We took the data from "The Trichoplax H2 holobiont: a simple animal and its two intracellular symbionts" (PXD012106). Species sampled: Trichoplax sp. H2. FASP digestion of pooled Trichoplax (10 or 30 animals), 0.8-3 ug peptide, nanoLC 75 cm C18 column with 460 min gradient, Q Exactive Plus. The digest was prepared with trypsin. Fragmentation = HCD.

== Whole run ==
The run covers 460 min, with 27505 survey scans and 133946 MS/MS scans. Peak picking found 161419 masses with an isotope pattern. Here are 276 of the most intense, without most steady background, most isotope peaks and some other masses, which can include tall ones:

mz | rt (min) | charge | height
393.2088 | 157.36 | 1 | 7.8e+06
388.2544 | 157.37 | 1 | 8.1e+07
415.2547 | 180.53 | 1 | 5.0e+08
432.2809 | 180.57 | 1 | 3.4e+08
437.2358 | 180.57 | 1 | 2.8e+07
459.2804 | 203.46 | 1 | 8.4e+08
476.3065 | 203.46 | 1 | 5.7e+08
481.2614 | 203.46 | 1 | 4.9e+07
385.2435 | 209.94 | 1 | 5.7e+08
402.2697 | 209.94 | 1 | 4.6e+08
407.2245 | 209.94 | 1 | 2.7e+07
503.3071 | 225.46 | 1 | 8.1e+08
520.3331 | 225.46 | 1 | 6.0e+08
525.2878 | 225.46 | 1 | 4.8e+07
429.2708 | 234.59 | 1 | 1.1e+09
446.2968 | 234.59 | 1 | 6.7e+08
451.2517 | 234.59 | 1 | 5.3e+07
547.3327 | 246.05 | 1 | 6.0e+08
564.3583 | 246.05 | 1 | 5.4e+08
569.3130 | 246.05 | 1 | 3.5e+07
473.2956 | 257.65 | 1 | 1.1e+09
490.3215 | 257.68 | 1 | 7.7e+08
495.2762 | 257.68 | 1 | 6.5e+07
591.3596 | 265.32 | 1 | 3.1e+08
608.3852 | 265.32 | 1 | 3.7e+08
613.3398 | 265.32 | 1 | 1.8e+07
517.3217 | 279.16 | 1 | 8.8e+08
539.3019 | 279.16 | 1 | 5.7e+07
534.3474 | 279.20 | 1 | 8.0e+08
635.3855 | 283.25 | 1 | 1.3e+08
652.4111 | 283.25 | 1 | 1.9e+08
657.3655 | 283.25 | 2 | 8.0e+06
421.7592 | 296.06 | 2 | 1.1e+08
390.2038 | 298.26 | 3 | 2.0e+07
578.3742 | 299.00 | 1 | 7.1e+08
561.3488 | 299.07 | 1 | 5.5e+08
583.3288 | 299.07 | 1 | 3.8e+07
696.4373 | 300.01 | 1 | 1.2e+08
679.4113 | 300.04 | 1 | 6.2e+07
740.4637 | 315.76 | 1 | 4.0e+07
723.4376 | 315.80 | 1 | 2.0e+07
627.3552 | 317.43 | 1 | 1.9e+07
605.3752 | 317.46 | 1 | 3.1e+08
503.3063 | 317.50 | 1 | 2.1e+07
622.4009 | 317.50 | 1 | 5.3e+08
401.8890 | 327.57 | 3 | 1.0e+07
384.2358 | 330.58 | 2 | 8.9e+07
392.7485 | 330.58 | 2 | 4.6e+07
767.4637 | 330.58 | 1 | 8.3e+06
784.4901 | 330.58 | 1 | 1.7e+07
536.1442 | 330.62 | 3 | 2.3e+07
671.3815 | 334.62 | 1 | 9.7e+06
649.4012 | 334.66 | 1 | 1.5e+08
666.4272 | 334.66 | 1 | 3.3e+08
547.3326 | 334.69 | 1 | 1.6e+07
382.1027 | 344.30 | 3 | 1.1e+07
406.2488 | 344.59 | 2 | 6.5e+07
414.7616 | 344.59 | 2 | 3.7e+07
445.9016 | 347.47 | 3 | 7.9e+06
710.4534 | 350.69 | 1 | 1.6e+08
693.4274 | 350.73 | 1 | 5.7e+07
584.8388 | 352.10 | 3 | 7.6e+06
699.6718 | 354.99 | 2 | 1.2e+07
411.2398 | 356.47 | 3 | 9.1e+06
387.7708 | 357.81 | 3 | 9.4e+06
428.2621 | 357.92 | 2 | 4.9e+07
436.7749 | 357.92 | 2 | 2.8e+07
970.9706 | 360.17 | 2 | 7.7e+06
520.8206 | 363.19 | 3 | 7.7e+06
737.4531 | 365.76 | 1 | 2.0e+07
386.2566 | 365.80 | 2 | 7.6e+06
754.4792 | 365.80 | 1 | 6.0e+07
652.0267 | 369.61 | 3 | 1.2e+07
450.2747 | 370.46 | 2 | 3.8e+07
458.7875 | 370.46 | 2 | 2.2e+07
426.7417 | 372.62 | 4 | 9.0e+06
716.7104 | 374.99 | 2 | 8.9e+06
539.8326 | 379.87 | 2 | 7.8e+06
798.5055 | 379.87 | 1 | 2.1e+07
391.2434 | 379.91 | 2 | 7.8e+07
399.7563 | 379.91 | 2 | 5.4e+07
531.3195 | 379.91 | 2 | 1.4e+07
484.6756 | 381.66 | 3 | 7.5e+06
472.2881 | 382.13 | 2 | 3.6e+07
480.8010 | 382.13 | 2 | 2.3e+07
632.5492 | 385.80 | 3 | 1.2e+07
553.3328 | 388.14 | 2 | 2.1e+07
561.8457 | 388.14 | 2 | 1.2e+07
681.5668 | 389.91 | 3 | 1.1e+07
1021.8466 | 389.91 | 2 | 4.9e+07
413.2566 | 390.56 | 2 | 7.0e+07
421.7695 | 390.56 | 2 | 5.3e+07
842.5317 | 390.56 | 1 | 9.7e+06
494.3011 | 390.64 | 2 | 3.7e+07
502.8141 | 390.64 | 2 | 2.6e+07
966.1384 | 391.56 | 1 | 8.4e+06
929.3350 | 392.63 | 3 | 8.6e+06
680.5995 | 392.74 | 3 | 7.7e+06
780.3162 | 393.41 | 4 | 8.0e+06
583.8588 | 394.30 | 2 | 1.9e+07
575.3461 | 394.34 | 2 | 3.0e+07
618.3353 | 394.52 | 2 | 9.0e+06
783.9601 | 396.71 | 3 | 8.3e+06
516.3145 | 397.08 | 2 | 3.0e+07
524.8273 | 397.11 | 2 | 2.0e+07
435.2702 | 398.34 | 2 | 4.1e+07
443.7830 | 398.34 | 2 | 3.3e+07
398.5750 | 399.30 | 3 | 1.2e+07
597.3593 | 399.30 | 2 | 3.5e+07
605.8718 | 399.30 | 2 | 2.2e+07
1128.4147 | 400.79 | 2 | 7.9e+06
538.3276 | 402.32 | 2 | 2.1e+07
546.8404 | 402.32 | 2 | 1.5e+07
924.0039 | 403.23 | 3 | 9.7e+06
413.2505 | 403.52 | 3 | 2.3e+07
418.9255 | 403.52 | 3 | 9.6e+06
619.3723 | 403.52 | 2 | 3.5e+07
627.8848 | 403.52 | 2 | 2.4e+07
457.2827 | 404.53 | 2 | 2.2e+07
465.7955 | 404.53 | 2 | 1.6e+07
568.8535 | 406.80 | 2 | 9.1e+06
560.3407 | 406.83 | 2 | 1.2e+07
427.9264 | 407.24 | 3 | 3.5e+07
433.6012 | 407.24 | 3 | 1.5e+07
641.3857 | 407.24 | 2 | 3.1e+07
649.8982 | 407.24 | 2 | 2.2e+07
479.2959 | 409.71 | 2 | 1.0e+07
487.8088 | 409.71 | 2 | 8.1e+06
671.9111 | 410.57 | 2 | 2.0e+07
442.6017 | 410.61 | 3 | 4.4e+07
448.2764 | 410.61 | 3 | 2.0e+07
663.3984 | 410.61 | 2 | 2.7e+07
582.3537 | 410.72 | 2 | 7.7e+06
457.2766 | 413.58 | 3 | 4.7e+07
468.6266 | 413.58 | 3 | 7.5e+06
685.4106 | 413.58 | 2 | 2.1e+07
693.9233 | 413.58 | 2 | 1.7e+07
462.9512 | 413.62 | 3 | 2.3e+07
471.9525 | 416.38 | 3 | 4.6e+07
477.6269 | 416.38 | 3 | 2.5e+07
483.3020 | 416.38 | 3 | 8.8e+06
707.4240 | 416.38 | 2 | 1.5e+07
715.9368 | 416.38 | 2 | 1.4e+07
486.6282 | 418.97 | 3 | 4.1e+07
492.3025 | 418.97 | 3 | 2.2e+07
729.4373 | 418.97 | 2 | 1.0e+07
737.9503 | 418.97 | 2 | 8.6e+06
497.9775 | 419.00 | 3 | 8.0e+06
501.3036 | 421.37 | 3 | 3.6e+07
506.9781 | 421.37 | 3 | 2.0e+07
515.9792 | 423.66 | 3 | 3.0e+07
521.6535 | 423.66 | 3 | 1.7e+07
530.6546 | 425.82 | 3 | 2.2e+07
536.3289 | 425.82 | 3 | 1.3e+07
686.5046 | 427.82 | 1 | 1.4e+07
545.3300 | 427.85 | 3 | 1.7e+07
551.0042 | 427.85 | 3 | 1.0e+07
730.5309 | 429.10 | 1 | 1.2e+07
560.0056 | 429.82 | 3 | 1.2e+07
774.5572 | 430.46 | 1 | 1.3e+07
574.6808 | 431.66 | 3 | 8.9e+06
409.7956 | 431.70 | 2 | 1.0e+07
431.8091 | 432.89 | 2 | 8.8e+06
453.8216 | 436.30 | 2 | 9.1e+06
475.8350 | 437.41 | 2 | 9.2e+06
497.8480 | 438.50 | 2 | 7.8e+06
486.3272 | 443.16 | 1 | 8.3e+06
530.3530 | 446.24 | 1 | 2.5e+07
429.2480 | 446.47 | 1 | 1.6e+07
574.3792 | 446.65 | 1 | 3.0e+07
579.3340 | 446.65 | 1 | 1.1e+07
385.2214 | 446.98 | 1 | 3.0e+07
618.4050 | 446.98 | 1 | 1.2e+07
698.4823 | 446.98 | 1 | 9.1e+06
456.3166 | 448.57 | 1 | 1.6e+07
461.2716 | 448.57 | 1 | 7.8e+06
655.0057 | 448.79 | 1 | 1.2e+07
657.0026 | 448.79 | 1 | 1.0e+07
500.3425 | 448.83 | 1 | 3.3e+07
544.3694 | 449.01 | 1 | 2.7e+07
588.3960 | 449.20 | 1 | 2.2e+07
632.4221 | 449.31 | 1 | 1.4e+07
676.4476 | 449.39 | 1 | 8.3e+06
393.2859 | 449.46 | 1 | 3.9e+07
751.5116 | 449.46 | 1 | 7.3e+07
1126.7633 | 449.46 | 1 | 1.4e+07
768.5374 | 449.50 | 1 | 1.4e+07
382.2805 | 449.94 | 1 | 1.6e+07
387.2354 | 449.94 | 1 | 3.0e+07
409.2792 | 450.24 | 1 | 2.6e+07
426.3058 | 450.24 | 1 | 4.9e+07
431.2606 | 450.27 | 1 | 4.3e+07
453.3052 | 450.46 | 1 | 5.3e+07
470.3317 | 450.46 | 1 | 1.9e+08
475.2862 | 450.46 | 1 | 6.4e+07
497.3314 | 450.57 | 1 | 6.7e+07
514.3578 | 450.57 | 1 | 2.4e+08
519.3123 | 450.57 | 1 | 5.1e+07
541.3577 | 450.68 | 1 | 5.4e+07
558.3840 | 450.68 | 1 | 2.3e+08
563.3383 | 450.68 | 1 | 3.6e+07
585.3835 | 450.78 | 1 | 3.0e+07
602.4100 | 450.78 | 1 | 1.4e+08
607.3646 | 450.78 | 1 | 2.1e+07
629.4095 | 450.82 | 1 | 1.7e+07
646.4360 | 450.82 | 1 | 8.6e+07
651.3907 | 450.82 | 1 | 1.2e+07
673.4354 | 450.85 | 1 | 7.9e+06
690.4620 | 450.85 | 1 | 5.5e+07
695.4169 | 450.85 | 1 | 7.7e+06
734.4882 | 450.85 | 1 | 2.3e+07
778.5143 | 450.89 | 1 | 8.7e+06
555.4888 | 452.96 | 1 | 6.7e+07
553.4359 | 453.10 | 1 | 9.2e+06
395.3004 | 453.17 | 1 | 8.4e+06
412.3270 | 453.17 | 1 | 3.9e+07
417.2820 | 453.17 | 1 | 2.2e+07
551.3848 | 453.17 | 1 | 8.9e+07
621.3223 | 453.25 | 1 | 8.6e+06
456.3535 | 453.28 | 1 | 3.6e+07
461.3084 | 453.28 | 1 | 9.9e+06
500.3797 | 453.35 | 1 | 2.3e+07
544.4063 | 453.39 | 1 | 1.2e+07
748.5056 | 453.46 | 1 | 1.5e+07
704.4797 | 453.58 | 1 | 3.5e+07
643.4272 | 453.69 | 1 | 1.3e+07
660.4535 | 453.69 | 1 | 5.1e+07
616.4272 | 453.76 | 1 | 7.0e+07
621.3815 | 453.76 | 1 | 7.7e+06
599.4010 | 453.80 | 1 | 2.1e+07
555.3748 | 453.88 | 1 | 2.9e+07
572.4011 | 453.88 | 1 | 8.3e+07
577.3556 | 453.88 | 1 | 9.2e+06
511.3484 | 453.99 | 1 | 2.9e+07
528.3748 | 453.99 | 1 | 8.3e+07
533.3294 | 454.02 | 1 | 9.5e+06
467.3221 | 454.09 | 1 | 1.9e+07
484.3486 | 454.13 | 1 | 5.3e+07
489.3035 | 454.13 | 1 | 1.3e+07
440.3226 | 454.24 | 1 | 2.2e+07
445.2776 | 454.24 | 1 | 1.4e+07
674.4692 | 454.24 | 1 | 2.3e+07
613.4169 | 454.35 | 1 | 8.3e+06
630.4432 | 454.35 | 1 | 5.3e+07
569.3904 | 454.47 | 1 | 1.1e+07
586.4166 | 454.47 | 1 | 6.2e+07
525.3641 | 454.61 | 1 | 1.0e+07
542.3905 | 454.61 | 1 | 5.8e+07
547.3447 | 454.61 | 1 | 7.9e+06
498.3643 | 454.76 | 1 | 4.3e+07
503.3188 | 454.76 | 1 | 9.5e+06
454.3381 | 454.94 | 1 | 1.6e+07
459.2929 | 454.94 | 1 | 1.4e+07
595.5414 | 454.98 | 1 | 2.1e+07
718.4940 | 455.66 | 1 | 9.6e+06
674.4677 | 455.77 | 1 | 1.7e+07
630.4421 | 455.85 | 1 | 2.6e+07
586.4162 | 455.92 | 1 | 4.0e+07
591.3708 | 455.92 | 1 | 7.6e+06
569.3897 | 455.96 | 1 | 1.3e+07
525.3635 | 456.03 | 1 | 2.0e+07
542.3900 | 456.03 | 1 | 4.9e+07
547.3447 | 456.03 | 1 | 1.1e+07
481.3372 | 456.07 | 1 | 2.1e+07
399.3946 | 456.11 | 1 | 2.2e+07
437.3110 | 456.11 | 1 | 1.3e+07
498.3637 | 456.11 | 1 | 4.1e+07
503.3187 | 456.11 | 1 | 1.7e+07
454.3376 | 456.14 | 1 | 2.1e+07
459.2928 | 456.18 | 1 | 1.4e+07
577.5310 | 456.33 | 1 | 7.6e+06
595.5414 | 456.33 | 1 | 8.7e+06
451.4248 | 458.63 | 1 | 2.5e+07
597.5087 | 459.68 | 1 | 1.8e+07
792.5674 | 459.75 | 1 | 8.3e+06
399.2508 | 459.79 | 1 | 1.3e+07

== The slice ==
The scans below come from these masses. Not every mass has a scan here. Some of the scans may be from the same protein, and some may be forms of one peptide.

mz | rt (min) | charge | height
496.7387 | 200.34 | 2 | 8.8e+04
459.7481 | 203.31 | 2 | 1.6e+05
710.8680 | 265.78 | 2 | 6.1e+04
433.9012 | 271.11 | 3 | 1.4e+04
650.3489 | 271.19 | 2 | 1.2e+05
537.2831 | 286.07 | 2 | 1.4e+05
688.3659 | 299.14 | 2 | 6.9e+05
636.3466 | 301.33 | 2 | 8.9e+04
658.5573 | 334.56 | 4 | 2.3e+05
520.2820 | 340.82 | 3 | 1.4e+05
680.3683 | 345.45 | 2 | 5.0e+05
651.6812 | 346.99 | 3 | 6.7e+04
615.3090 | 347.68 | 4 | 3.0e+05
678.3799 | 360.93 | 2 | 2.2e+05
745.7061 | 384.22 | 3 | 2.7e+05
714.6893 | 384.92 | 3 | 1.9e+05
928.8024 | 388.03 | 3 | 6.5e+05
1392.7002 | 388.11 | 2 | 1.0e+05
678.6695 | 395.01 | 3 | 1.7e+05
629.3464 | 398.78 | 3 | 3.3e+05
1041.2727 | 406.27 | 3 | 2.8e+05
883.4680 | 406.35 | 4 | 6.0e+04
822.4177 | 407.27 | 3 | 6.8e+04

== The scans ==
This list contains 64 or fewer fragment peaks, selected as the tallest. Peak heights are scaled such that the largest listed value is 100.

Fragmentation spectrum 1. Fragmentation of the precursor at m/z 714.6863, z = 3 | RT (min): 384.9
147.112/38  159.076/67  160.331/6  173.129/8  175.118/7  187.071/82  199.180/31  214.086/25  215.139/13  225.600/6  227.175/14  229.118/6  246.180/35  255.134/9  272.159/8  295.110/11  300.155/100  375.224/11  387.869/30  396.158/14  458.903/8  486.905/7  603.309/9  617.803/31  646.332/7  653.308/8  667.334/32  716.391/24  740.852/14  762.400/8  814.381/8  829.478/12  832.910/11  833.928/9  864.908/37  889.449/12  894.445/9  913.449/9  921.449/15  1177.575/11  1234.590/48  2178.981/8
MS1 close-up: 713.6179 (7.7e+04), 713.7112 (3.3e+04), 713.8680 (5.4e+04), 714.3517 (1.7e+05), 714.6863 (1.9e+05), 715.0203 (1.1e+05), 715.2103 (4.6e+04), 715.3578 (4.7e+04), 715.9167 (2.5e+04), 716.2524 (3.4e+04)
Matched peaks:
* 147.11 = y1
* 159.08 = a2
* 187.07 = b2
* 199.18 = internal LL-CO
* 215.14 = internal LT
* 227.18 = internal LL
* 229.12 = internal EV
* 246.18 = y2
* 272.16 = a3
* 295.11 = internal FM(ox)
* 300.16 = b3
* 375.22 = y3
* 396.16 = internal TFM(ox)
* 617.80 = y11++
* 667.33 = y12++
* 740.85 = y13++
* 814.38 = y14++
* 832.91 = y15-CH4SO++
* 864.91 = y15++
* 889.45 = b8-H2O
* 894.45 = y7
* 921.45 = y16++
* 1177.58 = y10
* 1234.59 = y11
Match: DALLTFM(ox)VGGPEEKFDEVK with an M+1 precursor
Confidence: 99%
Source protein: 3-hydroxyisobutyrate dehydrogenase, mitochondrial (TRIADDRAFT_50898, B3S8J7, Trichoplax adhaerens)

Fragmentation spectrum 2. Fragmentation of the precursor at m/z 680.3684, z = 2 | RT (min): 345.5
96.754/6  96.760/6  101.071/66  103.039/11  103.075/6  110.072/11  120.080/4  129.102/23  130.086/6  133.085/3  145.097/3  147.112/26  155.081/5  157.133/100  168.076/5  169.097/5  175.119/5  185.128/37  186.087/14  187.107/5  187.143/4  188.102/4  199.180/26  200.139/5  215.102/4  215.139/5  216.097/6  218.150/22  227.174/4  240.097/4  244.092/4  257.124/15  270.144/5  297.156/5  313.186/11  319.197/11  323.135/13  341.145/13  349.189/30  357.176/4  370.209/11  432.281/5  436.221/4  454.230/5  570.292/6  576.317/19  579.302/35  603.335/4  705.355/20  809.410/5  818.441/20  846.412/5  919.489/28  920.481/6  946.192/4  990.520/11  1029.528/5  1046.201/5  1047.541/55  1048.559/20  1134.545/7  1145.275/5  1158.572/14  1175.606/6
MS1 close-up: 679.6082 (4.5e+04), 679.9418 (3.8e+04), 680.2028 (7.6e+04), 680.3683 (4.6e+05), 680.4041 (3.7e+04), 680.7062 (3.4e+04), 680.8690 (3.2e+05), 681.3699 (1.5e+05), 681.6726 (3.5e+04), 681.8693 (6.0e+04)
Matched peaks:
* 101.07 = imm(Q)
* 129.10 = y1-H2O
* 130.09 = y1-NH3
* 147.11 = y1
* 157.13 = a2
* 185.13 = b2
* 186.09 = internal QG
* 187.14 = internal TL-CO
* 200.14 = y2-H2O
* 215.14 = internal TL
* 216.10 = internal EN-CO
* 218.15 = y2
* 244.09 = internal EN
* 257.12 = internal QGA
* 313.19 = b3
* 349.19 = y3
* 357.18 = internal LEN
* 370.21 = b4
* 576.32 = y5
* 579.30 = y11-H2O++
* 705.36 = y6
* 818.44 = y7
* 919.49 = y8
* 990.52 = y9
* 1029.53 = y10-H2O
* 1047.54 = y10
* 1158.57 = y11-NH3
* 1175.61 = y11
Match: AIQGATLENIMAK
Confidence: 99%
Source protein: Large ribosomal subunit protein eL24 (TRIADDRAFT_63955, B3RY96, Trichoplax adhaerens)

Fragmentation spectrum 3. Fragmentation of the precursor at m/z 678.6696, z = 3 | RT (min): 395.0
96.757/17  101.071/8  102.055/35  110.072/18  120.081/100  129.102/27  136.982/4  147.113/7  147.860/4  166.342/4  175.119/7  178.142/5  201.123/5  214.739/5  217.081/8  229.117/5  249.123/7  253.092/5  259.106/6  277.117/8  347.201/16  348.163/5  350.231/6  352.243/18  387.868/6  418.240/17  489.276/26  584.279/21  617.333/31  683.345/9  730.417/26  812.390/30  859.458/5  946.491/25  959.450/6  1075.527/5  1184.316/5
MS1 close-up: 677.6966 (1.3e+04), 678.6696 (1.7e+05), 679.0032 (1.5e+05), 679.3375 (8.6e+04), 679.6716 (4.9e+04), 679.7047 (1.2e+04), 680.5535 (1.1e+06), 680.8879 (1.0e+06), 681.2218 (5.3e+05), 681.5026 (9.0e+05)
Matched peaks:
* 101.07 = imm(Q)
* 102.06 = imm(E)
* 110.07 = imm(H)
* 120.08 = imm(F)
* 175.12 = y1
* 201.12 = internal DI-CO
* 217.08 = internal ES
* 229.12 = internal DI
* 249.12 = internal EF-CO
* 253.09 = b2
* 259.11 = internal EF-H2O
* 277.12 = internal EF
* 347.20 = y3
* 348.16 = b3-H2O
* 418.24 = y4
* 489.28 = y5
* 584.28 = b5
* 617.33 = y6
* 683.35 = b6
* 730.42 = y7
* 812.39 = b7
* 859.46 = y8
* 946.49 = y9
* 959.45 = b8
* 1075.53 = y10
Match: HDIAFVEFESEIQAATAR
Confidence: 99%
Source protein: RRM domain-containing protein (TRIADDRAFT_18899, B3RKP7, Trichoplax adhaerens)

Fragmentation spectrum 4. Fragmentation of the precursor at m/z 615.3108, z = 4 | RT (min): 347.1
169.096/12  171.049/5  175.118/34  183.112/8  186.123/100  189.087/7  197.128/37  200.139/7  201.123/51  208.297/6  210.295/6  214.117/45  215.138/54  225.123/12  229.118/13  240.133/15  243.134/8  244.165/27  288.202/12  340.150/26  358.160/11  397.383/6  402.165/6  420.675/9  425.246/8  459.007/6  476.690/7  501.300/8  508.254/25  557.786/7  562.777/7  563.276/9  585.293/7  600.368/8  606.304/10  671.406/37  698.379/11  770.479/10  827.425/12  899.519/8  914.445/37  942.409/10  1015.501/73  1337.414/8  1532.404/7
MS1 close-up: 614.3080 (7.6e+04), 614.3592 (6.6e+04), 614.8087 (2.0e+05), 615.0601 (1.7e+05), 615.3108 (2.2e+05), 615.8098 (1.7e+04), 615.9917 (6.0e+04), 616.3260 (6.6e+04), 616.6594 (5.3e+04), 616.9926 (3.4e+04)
Matched peaks:
* 215.14 = a2
* 225.12 = b2-H2O
* 243.13 = b2
* 244.17 = y2
* 340.15 = b3-H2O
* 358.16 = b3
* 501.30 = y4
* 600.37 = y5
* 671.41 = y6
* 770.48 = y7
* 899.52 = y8
Match: EIDLEAGKDNQDQTEVAVEKPK with an M+2 precursor
Confidence: 90%
Source protein: Uncharacterized protein (TRIADDRAFT_54424, B3RRZ9, Trichoplax adhaerens)

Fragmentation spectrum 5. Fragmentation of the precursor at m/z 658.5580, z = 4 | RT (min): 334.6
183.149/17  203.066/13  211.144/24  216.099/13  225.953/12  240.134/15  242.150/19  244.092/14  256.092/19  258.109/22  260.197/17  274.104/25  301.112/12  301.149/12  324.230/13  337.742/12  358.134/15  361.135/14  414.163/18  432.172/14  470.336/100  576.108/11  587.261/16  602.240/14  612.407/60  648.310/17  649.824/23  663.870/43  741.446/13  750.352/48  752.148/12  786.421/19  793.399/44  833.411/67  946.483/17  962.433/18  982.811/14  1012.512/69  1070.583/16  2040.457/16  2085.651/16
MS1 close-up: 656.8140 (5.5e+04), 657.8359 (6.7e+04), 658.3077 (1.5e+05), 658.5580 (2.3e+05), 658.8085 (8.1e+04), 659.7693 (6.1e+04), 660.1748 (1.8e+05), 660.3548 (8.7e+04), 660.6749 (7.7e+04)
Matched peaks:
* 240.13 = internal AAP
* 256.09 = b3-H2O
* 260.20 = y2
* 274.10 = b3
* 301.11 = internal GNE
* 324.23 = internal PLI
* 358.13 = internal GGNE
* 361.14 = b4
* 414.16 = b5-H2O
* 432.17 = b5
* 470.34 = y4
* 612.41 = y6
* 741.45 = y7
* 793.40 = y14++
* 1070.58 = y10
Match: SADSAQGGNEQEEEKAEEEAAPLIK with an M+1 precursor
Confidence: 90%
Source protein: Translocon-associated protein subunit alpha (TRIADDRAFT_63858, B3RVF4, Trichoplax adhaerens)

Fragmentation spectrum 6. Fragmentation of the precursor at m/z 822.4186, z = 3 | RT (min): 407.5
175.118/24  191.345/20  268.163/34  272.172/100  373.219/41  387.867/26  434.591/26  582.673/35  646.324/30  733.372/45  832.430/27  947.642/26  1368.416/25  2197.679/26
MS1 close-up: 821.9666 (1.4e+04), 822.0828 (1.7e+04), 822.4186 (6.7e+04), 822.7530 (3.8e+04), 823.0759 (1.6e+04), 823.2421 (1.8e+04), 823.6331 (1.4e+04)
Matched peaks:
* 175.12 = y1
* 268.16 = b3-H2O
* 272.17 = y2
* 373.22 = y3
* 646.32 = y5
* 733.37 = y6
* 832.43 = y7
Match: ATIIQATGDAIAEFTEVSC(cam)LTPR with an M+1 precursor
Confidence: 90%
Source protein: FACT complex subunit SSRP1 (TRIADDRAFT_64155, B3S4B9, Trichoplax adhaerens)

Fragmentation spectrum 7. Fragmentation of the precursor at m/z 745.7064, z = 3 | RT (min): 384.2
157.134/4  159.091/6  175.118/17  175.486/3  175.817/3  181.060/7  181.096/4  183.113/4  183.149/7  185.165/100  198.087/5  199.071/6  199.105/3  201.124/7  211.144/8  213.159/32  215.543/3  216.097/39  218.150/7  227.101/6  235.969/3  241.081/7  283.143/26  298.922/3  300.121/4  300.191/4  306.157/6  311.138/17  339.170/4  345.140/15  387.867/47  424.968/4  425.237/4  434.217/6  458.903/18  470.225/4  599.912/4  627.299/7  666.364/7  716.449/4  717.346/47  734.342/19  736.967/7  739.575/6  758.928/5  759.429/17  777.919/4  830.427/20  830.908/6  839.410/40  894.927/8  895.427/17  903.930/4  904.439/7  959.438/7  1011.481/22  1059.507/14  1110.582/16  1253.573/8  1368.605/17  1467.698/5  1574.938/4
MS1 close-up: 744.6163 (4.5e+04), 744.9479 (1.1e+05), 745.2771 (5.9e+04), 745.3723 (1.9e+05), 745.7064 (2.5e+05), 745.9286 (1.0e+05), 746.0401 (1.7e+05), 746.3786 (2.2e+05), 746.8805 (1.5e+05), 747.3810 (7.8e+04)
Matched peaks: no ion series assigned
Match: unknown

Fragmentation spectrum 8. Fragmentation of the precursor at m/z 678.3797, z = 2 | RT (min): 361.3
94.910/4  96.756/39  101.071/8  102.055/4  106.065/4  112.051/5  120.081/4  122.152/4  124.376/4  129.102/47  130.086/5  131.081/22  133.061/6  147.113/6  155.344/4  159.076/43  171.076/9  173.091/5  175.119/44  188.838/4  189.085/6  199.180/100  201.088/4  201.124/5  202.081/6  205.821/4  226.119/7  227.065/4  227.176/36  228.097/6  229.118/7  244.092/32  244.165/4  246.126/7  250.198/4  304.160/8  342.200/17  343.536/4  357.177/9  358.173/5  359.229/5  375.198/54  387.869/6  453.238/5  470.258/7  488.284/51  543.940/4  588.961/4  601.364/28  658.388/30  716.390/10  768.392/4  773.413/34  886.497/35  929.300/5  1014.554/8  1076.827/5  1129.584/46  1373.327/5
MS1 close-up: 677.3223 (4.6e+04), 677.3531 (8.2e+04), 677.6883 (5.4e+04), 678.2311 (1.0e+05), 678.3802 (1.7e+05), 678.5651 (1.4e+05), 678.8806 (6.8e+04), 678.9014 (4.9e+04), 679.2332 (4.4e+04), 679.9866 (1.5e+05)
Matched peaks:
* 101.07 = imm(Q)
* 102.06 = imm(E)
* 173.09 = internal AE-CO
* 175.12 = y1
* 199.18 = a2
* 201.09 = internal AE
* 201.12 = internal ID-CO
* 227.18 = b2
* 229.12 = internal ID
* 244.09 = internal DQ
* 304.16 = y2
* 342.20 = b3
* 357.18 = internal IDQ
* 358.17 = y3-NH3
* 375.20 = y3
* 453.24 = b4-NH3
* 470.26 = b4
* 488.28 = y4
* 601.36 = y5
* 658.39 = y6
* 773.41 = y7
* 886.50 = y8
* 1014.55 = y9
* 1129.58 = y10
Match: LIDQIDGIIAER
Confidence: 99%
Source protein: BRO1 domain-containing protein (TRIADDRAFT_38299, B3S8N5, Trichoplax adhaerens)

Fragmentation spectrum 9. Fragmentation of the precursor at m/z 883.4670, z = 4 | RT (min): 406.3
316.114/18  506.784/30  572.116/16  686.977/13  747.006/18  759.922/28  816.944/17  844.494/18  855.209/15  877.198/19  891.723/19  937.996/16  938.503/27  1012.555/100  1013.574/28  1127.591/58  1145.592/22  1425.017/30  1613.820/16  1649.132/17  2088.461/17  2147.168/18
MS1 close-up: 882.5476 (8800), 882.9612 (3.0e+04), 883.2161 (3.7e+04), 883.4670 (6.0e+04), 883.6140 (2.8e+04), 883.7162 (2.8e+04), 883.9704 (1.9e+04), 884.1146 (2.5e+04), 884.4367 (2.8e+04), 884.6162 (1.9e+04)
Matched peaks:
* 316.11 = internal GEE
* 506.78 = y9++
* 759.92 = b14++
* 844.49 = y7
* 938.00 = b17++
* 938.50 = b17++ 13C
* 1012.56 = y9
* 1127.59 = y10
Match: SHLEDSLSLGRPLLIENVGEELDPALDNILEK with an M+2 precursor
Confidence: 60%
Not ruled out: none of these (prob. 40%)
Source protein: AAA+ ATPase domain-containing protein (TRIADDRAFT_59929, B3S6U2, Trichoplax adhaerens), if the peptide is right

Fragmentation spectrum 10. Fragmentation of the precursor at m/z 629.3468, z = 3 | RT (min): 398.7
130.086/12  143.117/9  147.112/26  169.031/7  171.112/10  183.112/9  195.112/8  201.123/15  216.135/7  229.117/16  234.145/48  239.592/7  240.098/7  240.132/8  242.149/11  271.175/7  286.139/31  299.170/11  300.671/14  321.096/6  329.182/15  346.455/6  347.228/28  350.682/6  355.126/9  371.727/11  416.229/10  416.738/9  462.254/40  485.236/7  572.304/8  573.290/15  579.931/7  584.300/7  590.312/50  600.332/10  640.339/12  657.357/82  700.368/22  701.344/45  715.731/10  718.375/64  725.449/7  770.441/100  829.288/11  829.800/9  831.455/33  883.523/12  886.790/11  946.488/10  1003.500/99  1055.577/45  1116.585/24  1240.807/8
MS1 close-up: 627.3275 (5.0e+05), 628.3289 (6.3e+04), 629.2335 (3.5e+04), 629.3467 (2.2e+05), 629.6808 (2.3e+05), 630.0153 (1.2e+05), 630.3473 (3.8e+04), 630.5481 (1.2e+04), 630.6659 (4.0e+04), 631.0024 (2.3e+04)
Matched peaks:
* 130.09 = y1-NH3
* 143.12 = internal GL-CO
* 147.11 = y1
* 171.11 = internal GL
* 183.11 = internal LS-H2O
* 201.12 = internal LS
* 216.14 = y2-H2O
* 229.12 = internal DL
* 234.15 = y2
* 242.15 = internal LQ
* 286.14 = internal LGD
* 299.17 = internal LQG
* 300.67 = b5++
* 329.18 = b6++
* 347.23 = y3
* 350.68 = y6-H2O++
* 416.23 = y7++
* 462.25 = y4
* 485.24 = internal DLQQ
* 572.30 = y5-H2O
* 573.29 = y5-NH3
* 590.31 = y5
* 600.33 = b5
* 640.34 = b6-NH3
* 657.36 = b6
* 700.37 = y6-H2O
* 701.34 = y6-NH3
* 718.38 = y6
* 770.44 = b7
* 831.46 = y7
* 883.52 = b8
* 946.49 = y8
* 1003.50 = y9
* 1055.58 = b10
* 1116.59 = y10
Match: KTELQGLLGDLQQDLSK
Confidence: 99%
Source protein: BRO1 domain-containing protein (TRIADDRAFT_38299, B3S8N5, Trichoplax adhaerens)

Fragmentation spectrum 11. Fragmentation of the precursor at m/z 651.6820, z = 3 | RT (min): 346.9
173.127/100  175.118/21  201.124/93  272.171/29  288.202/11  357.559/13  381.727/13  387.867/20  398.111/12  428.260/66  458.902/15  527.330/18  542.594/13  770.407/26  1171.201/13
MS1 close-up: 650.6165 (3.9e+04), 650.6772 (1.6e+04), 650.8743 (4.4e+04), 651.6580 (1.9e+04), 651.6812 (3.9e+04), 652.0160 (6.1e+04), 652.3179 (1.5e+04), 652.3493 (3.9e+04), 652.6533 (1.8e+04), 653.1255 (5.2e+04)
Matched peaks:
* 173.13 = a2
* 175.12 = y1
* 201.12 = b2
* 272.17 = y2
* 428.26 = y4
* 527.33 = y5
* 770.41 = y7
Match: TVITPDSNLEIDQVGVPR
Confidence: 90%
Source protein: DNA-directed RNA polymerase subunit (TRIADDRAFT_49721, B3RM26, Trichoplax adhaerens)

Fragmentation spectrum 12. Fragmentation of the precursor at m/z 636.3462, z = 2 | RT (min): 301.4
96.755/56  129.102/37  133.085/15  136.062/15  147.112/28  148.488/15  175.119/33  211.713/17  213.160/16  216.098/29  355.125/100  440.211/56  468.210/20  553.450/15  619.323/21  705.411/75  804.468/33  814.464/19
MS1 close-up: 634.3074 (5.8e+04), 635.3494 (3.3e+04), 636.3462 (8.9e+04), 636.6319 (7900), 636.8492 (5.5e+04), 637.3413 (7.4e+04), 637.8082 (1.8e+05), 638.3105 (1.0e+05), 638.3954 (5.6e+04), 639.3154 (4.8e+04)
Matched peaks:
* 129.10 = y1-H2O
* 147.11 = y1
* 213.16 = internal LV
* 355.13 = b3
* 440.21 = a4
* 468.21 = b4
* 705.41 = y6
* 804.47 = y7
Match: (pyro)-QQDLVTSELKK
Confidence: 90%
Source protein: BRO1 domain-containing protein (TRIADDRAFT_38299, B3S8N5, Trichoplax adhaerens)

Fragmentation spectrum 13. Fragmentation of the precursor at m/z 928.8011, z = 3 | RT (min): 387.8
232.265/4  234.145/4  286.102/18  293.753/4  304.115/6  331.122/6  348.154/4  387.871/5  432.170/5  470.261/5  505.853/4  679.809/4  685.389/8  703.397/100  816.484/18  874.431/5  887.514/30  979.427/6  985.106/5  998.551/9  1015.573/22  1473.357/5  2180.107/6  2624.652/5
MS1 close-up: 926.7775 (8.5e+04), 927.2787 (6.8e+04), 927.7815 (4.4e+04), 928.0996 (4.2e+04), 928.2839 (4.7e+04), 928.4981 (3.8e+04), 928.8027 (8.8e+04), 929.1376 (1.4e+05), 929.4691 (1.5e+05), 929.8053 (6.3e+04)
Matched peaks:
* 234.15 = y2
* 286.10 = b3-H2O
* 304.12 = b3
* 331.12 = internal TND
* 348.15 = internal EFA
* 432.17 = internal TTND
* 470.26 = internal PTGTL
* 685.39 = y7-H2O
* 703.40 = y7
* 816.48 = y8
* 887.51 = y9
* 979.43 = b9
* 998.55 = y10-NH3
* 1015.57 = y10
Match: SSEFAETNILFTTNDVQALPTGTLSK
Confidence: 90%
Source protein: Translocon-associated protein subunit alpha (TRIADDRAFT_63858, B3RVF4, Trichoplax adhaerens)

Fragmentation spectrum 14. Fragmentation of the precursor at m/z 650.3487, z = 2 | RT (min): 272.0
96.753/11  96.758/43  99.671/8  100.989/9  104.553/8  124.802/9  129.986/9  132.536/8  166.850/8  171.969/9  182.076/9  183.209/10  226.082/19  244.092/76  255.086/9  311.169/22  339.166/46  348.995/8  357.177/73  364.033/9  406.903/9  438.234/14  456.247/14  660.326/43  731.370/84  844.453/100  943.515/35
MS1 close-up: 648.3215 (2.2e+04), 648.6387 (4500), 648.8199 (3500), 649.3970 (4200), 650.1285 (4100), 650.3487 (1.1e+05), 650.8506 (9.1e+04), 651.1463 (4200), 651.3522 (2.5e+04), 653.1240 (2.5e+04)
Matched peaks:
* 226.08 = b2-H2O
* 244.09 = b2
* 339.17 = b3-H2O
* 357.18 = b3
* 438.23 = b4-H2O
* 456.25 = b4
* 660.33 = y7
* 731.37 = y8
* 844.45 = y9
* 943.52 = y10
Match: ENLVIAGGSQSPK
Confidence: 90%
Source protein: Translocon-associated protein subunit alpha (TRIADDRAFT_63858, B3RVF4, Trichoplax adhaerens)

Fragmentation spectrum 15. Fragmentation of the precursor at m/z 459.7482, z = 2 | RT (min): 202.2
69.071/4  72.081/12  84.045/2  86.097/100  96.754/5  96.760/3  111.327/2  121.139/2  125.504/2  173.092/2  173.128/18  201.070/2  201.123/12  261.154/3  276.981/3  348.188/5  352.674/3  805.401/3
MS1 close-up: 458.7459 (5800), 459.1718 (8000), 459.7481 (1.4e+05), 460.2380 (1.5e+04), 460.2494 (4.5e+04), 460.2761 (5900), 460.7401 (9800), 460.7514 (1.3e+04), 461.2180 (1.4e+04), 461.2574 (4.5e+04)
Matched peaks:
* 84.05 = imm(E-H2O)
* 86.10 = imm(L/I)
* 173.13 = a2
* 201.12 = b2
* 261.15 = y3
* 348.19 = y4
* 805.40 = y8
Match: ISEQLSGGK
Confidence: 98%
Source protein: Actin-related protein 3 (TRIADDRAFT_22766, B3RR76, Trichoplax adhaerens)

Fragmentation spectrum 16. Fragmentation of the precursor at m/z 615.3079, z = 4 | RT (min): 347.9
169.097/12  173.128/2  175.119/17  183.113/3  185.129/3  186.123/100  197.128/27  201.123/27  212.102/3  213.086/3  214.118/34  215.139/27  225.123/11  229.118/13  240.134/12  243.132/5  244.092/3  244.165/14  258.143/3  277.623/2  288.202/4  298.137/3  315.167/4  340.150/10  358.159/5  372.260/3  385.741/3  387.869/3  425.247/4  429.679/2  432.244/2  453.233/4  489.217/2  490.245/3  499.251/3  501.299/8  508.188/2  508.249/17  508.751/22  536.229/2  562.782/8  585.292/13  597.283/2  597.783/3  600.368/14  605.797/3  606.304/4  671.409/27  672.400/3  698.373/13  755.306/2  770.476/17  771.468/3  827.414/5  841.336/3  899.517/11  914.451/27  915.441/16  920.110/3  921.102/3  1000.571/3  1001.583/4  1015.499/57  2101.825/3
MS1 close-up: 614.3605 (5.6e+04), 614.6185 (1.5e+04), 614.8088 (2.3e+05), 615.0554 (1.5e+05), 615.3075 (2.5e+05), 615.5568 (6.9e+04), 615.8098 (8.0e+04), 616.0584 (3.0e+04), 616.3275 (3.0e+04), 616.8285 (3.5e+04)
Matched peaks:
* 215.14 = a2
* 225.12 = b2-H2O
* 243.13 = b2
* 244.17 = y2
* 340.15 = b3-H2O
* 358.16 = b3
* 372.26 = y3
* 385.74 = y7++
* 453.23 = b4-H2O
* 501.30 = y4
* 600.37 = y5
* 671.41 = y6
* 770.48 = y7
* 899.52 = y8
* 1000.57 = y9
* 1001.58 = y9 13C
Match: EIDLEAGKDN(deam)QDQTEVAVEKPK with an M+1 precursor
Confidence: 35%
Not ruled out: EIDLEAGKDNQDQTEVAVEKPK with an M+2 precursor (prob. 35%); EIDLEAGKDNQ(deam)DQTEVAVEKPK with an M+1 precursor (prob. 10%); EIDLEAGKDNQDQ(deam)TEVAVEKPK with an M+1 precursor (prob. 10%)
Source protein: Uncharacterized protein (TRIADDRAFT_54424, B3RRZ9, Trichoplax adhaerens)

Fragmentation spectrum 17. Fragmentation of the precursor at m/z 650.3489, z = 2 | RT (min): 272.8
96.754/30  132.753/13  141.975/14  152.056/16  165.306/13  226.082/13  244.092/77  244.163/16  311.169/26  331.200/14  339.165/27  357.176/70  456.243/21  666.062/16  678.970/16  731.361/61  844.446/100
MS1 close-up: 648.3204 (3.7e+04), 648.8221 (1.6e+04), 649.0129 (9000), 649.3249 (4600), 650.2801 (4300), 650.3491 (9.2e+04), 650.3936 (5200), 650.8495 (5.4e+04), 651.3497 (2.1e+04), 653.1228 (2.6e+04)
The same precursor as scan 14. Recurring here: scan 14's b2, b3, b4, y8 and y9.
Matched peaks:
* 226.08 = b2-H2O
* 244.09 = b2
* 244.16 = y2
* 331.20 = y3
* 339.17 = b3-H2O
* 357.18 = b3
* 456.24 = b4
* 731.36 = y8
* 844.45 = y9
Match: ENLVIAGGSQSPK
Confidence: 99%
Source protein: Translocon-associated protein subunit alpha (TRIADDRAFT_63858, B3RVF4, Trichoplax adhaerens)

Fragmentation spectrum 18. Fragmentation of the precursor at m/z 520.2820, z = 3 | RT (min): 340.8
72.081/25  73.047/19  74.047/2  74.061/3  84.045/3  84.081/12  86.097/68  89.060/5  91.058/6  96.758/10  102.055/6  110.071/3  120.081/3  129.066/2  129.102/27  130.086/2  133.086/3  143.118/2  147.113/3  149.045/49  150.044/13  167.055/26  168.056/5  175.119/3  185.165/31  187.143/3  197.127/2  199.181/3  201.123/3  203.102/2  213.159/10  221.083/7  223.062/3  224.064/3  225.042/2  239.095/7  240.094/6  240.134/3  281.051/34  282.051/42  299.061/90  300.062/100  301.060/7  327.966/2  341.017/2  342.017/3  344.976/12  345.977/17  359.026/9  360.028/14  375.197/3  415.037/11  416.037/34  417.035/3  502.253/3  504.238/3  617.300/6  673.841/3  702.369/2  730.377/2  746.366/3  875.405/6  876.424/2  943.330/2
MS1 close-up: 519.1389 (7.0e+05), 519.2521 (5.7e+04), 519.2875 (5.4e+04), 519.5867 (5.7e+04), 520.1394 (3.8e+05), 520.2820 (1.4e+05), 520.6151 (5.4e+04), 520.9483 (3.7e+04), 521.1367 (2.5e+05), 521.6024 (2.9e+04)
Matched peaks:
* 72.08 = imm(V)
* 74.06 = imm(T)
* 84.05 = imm(E-H2O)
* 84.08 = imm(K-NH3)
* 86.10 = imm(L/I)
* 102.06 = imm(E)
* 175.12 = y1
* 185.17 = a2
* 213.16 = b2
* 375.20 = y3
* 502.25 = y8++
* 504.24 = y4
* 617.30 = y10++
* 673.84 = y11++
* 730.38 = y12++
* 746.37 = y6
* 875.41 = y7
Match: VILTEKEELEAER
Confidence: 99%
Source protein: AAA+ ATPase domain-containing protein (TRIADDRAFT_59929, B3S6U2, Trichoplax adhaerens)

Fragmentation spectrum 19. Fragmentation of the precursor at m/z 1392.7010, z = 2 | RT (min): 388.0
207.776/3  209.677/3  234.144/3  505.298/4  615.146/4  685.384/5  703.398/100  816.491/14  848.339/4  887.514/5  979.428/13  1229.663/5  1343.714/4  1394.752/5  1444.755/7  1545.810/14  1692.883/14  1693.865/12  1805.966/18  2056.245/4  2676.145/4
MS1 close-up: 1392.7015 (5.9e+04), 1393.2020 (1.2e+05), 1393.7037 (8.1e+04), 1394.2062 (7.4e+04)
Same neutral mass as scan 13, in a different charge state and at about the same time. Recurring here: scan 13's b9, y2, y7, y8 and y9.
Matched peaks:
* 234.14 = y2
* 505.30 = y5
* 685.38 = y7-H2O
* 703.40 = y7
* 816.49 = y8
* 848.34 = b8-H2O
* 887.51 = y9
* 979.43 = b9
* 1229.66 = y12
* 1343.71 = y13
* 1444.76 = y14
* 1545.81 = y15
* 1692.88 = y16
* 1805.97 = y17
Match: SSEFAETNILFTTNDVQALPTGTLSK
Confidence: 90%
Source protein: Translocon-associated protein subunit alpha (TRIADDRAFT_63858, B3RVF4, Trichoplax adhaerens)

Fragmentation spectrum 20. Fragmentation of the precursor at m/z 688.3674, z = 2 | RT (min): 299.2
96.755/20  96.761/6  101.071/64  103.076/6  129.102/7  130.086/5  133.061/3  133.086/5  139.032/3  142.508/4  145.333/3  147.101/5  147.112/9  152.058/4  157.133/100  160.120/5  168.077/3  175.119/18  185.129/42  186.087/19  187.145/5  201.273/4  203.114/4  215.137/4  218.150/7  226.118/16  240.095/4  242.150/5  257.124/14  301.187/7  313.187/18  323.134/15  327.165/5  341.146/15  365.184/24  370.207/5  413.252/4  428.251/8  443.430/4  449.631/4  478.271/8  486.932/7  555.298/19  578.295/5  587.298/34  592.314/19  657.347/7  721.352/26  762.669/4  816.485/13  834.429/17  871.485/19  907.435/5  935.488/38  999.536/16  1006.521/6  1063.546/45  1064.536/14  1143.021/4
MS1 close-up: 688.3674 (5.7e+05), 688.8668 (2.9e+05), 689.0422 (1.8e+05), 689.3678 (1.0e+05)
Against scan 2, the neutral mass is about 16.00 Da heavier. Recurring here: that scan's b2, b3, b4, y1 and y2. Shifted by that mass: that scan's y3 to 365.18, y5 to 592.31, y6 to 721.35, y7 to 834.43, y8 to 935.49.
Matched peaks:
* 101.07 = imm(Q)
* 129.10 = y1-H2O
* 130.09 = y1-NH3
* 147.11 = y1
* 157.13 = a2
* 185.13 = b2
* 186.09 = internal QG
* 187.15 = internal TL-CO
* 215.14 = internal TL
* 218.15 = y2
* 242.15 = internal IQ
* 257.12 = internal QGA
* 301.19 = y3-CH4SO
* 313.19 = b3
* 365.18 = y3
* 370.21 = b4
* 478.27 = y4
* 587.30 = y11-H2O++
* 592.31 = y5
* 721.35 = y6
* 834.43 = y7
* 871.49 = y8-CH4SO
* 935.49 = y8
* 1006.52 = y9
* 1063.55 = y10
Match: AIQGATLENIM(ox)AK
Confidence: 99%
Source protein: Large ribosomal subunit protein eL24 (TRIADDRAFT_63955, B3RY96, Trichoplax adhaerens)

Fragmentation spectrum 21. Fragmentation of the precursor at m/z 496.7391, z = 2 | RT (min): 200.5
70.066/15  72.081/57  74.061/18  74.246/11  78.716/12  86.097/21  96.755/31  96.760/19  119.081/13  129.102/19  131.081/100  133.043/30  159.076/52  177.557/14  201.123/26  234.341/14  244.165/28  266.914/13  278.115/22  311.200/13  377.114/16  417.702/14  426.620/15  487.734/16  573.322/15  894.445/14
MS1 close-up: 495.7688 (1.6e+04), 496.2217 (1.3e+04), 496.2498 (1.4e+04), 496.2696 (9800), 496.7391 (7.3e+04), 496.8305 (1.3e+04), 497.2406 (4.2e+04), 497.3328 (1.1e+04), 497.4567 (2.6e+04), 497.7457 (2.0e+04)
Matched peaks:
* 70.07 = imm(P)
* 74.06 = imm(T)
* 86.10 = imm(L/I)
* 129.10 = y1-H2O
* 131.08 = a2
* 133.04 = imm(C(cam))
* 159.08 = b2
* 244.17 = y2
* 377.11 = internal TC(cam)D
* 417.70 = y7++
* 487.73 = precursor-H2O++
* 573.32 = y5
Match: SATC(cam)DITPK
Confidence: 90%
Source protein: BRO1 domain-containing protein (TRIADDRAFT_38299, B3S8N5, Trichoplax adhaerens)

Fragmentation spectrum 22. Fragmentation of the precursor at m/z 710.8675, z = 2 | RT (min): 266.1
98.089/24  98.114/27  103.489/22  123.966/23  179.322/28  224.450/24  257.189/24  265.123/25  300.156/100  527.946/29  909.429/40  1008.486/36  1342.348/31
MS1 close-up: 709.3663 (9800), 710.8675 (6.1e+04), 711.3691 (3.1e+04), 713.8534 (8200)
Matched peaks:
* 300.16 = b3
* 909.43 = y8
* 1008.49 = y9
Match: IGEIVTTENTSTR
Confidence: 90%
Source protein: 26S proteasome non-ATPase regulatory subunit 5 (TRIADDRAFT_53315, B3RNW4, Trichoplax adhaerens)

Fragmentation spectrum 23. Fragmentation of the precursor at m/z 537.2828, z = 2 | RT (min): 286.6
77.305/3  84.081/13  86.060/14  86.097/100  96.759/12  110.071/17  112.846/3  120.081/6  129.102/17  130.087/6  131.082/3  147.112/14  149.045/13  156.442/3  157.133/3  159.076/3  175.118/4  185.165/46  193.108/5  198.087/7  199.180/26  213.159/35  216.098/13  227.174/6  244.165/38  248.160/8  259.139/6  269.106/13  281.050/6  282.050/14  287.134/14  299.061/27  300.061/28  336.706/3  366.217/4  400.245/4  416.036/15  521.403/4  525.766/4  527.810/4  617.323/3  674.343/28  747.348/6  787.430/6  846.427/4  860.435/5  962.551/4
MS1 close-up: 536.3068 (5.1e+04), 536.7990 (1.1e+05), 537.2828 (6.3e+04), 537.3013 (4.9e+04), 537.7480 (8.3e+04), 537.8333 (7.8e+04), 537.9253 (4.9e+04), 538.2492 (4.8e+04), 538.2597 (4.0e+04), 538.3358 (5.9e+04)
Matched peaks:
* 86.10 = imm(L/I)
* 131.08 = a2
* 159.08 = b2
* 175.12 = y1
* 198.09 = b3-H2O
* 216.10 = b3
* 259.14 = a4
* 287.13 = b4
* 617.32 = y5
* 674.34 = y6
* 787.43 = y7
Match: ASGAIGEELAR
Confidence: 99%
Source protein: BRO1 domain-containing protein (TRIADDRAFT_38299, B3S8N5, Trichoplax adhaerens)

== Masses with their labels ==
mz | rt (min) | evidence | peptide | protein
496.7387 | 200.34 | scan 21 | SATC(cam)DITPK | BRO1 domain-containing protein (B3S8N5)
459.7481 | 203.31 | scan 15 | ISEQLSGGK | Actin-related protein 3 (B3RR76)
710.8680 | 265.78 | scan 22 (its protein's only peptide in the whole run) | IGEIVTTENTSTR | 26S proteasome non-ATPase regulatory subunit 5 (B3RNW4) (rests on one peptide)
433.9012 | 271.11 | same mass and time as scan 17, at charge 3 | ENLVIAGGSQSPK | Translocon-associated protein subunit alpha (B3RVF4)
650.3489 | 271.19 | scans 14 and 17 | ENLVIAGGSQSPK | Translocon-associated protein subunit alpha (B3RVF4)
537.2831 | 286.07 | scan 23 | ASGAIGEELAR | BRO1 domain-containing protein (B3S8N5)
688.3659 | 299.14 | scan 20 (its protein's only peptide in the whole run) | AIQGATLENIM(ox)AK | Large ribosomal subunit protein eL24 (B3RY96) (rests on one peptide)
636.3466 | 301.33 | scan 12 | (pyro)-QQDLVTSELKK | BRO1 domain-containing protein (B3S8N5)
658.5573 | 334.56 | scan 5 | SADSAQGGNEQEEEKAEEEAAPLIK with an M+1 precursor | Translocon-associated protein subunit alpha (B3RVF4)
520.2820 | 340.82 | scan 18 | VILTEKEELEAER | AAA+ ATPase domain-containing protein (B3S6U2)
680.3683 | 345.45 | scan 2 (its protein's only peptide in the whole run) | AIQGATLENIMAK | Large ribosomal subunit protein eL24 (B3RY96) (rests on one peptide)
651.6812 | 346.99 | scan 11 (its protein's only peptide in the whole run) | TVITPDSNLEIDQVGVPR | DNA-directed RNA polymerase subunit (B3RM26) (rests on one peptide)
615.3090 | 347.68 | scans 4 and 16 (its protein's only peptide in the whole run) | EIDLEAGKDNQDQTEVAVEKPK with an M+2 precursor | Uncharacterized protein (B3RRZ9) (rests on one peptide)
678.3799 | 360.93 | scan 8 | LIDQIDGIIAER | BRO1 domain-containing protein (B3S8N5)
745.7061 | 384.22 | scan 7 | not assigned | -
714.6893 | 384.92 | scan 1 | DALLTFM(ox)VGGPEEKFDEVK with an M+1 precursor | 3-hydroxyisobutyrate dehydrogenase, mitochondrial (B3S8J7)
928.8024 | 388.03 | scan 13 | SSEFAETNILFTTNDVQALPTGTLSK | Translocon-associated protein subunit alpha (B3RVF4)
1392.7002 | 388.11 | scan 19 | SSEFAETNILFTTNDVQALPTGTLSK | Translocon-associated protein subunit alpha (B3RVF4)
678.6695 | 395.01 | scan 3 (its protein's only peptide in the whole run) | HDIAFVEFESEIQAATAR | RRM domain-containing protein (B3RKP7) (rests on one peptide)
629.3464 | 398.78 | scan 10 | KTELQGLLGDLQQDLSK | BRO1 domain-containing protein (B3S8N5)
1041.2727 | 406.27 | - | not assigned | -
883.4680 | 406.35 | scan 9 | SHLEDSLSLGRPLLIENVGEELDPALDNILEK with an M+2 precursor (uncertain) | AAA+ ATPase domain-containing protein (B3S6U2), if the peptide is right
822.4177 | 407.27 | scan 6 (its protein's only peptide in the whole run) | ATIIQATGDAIAEFTEVSC(cam)LTPR with an M+1 precursor | FACT complex subunit SSRP1 (B3S4B9) (rests on one peptide)

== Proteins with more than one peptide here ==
- Scans 5, 13, 14, 17 and 19: 3 peptides of Translocon-associated protein subunit alpha (TRIADDRAFT_63858, B3RVF4, Trichoplax adhaerens). These scans cover residues 75-125 and 267-279 of its 292 residues.
- Scans 8, 10, 12, 21 and 23: 5 peptides of BRO1 domain-containing protein (TRIADDRAFT_38299, B3S8N5, Trichoplax adhaerens). These scans cover residues 265-275, 373-383, 554-565, 574-582 and 698-714 of its 849 residues.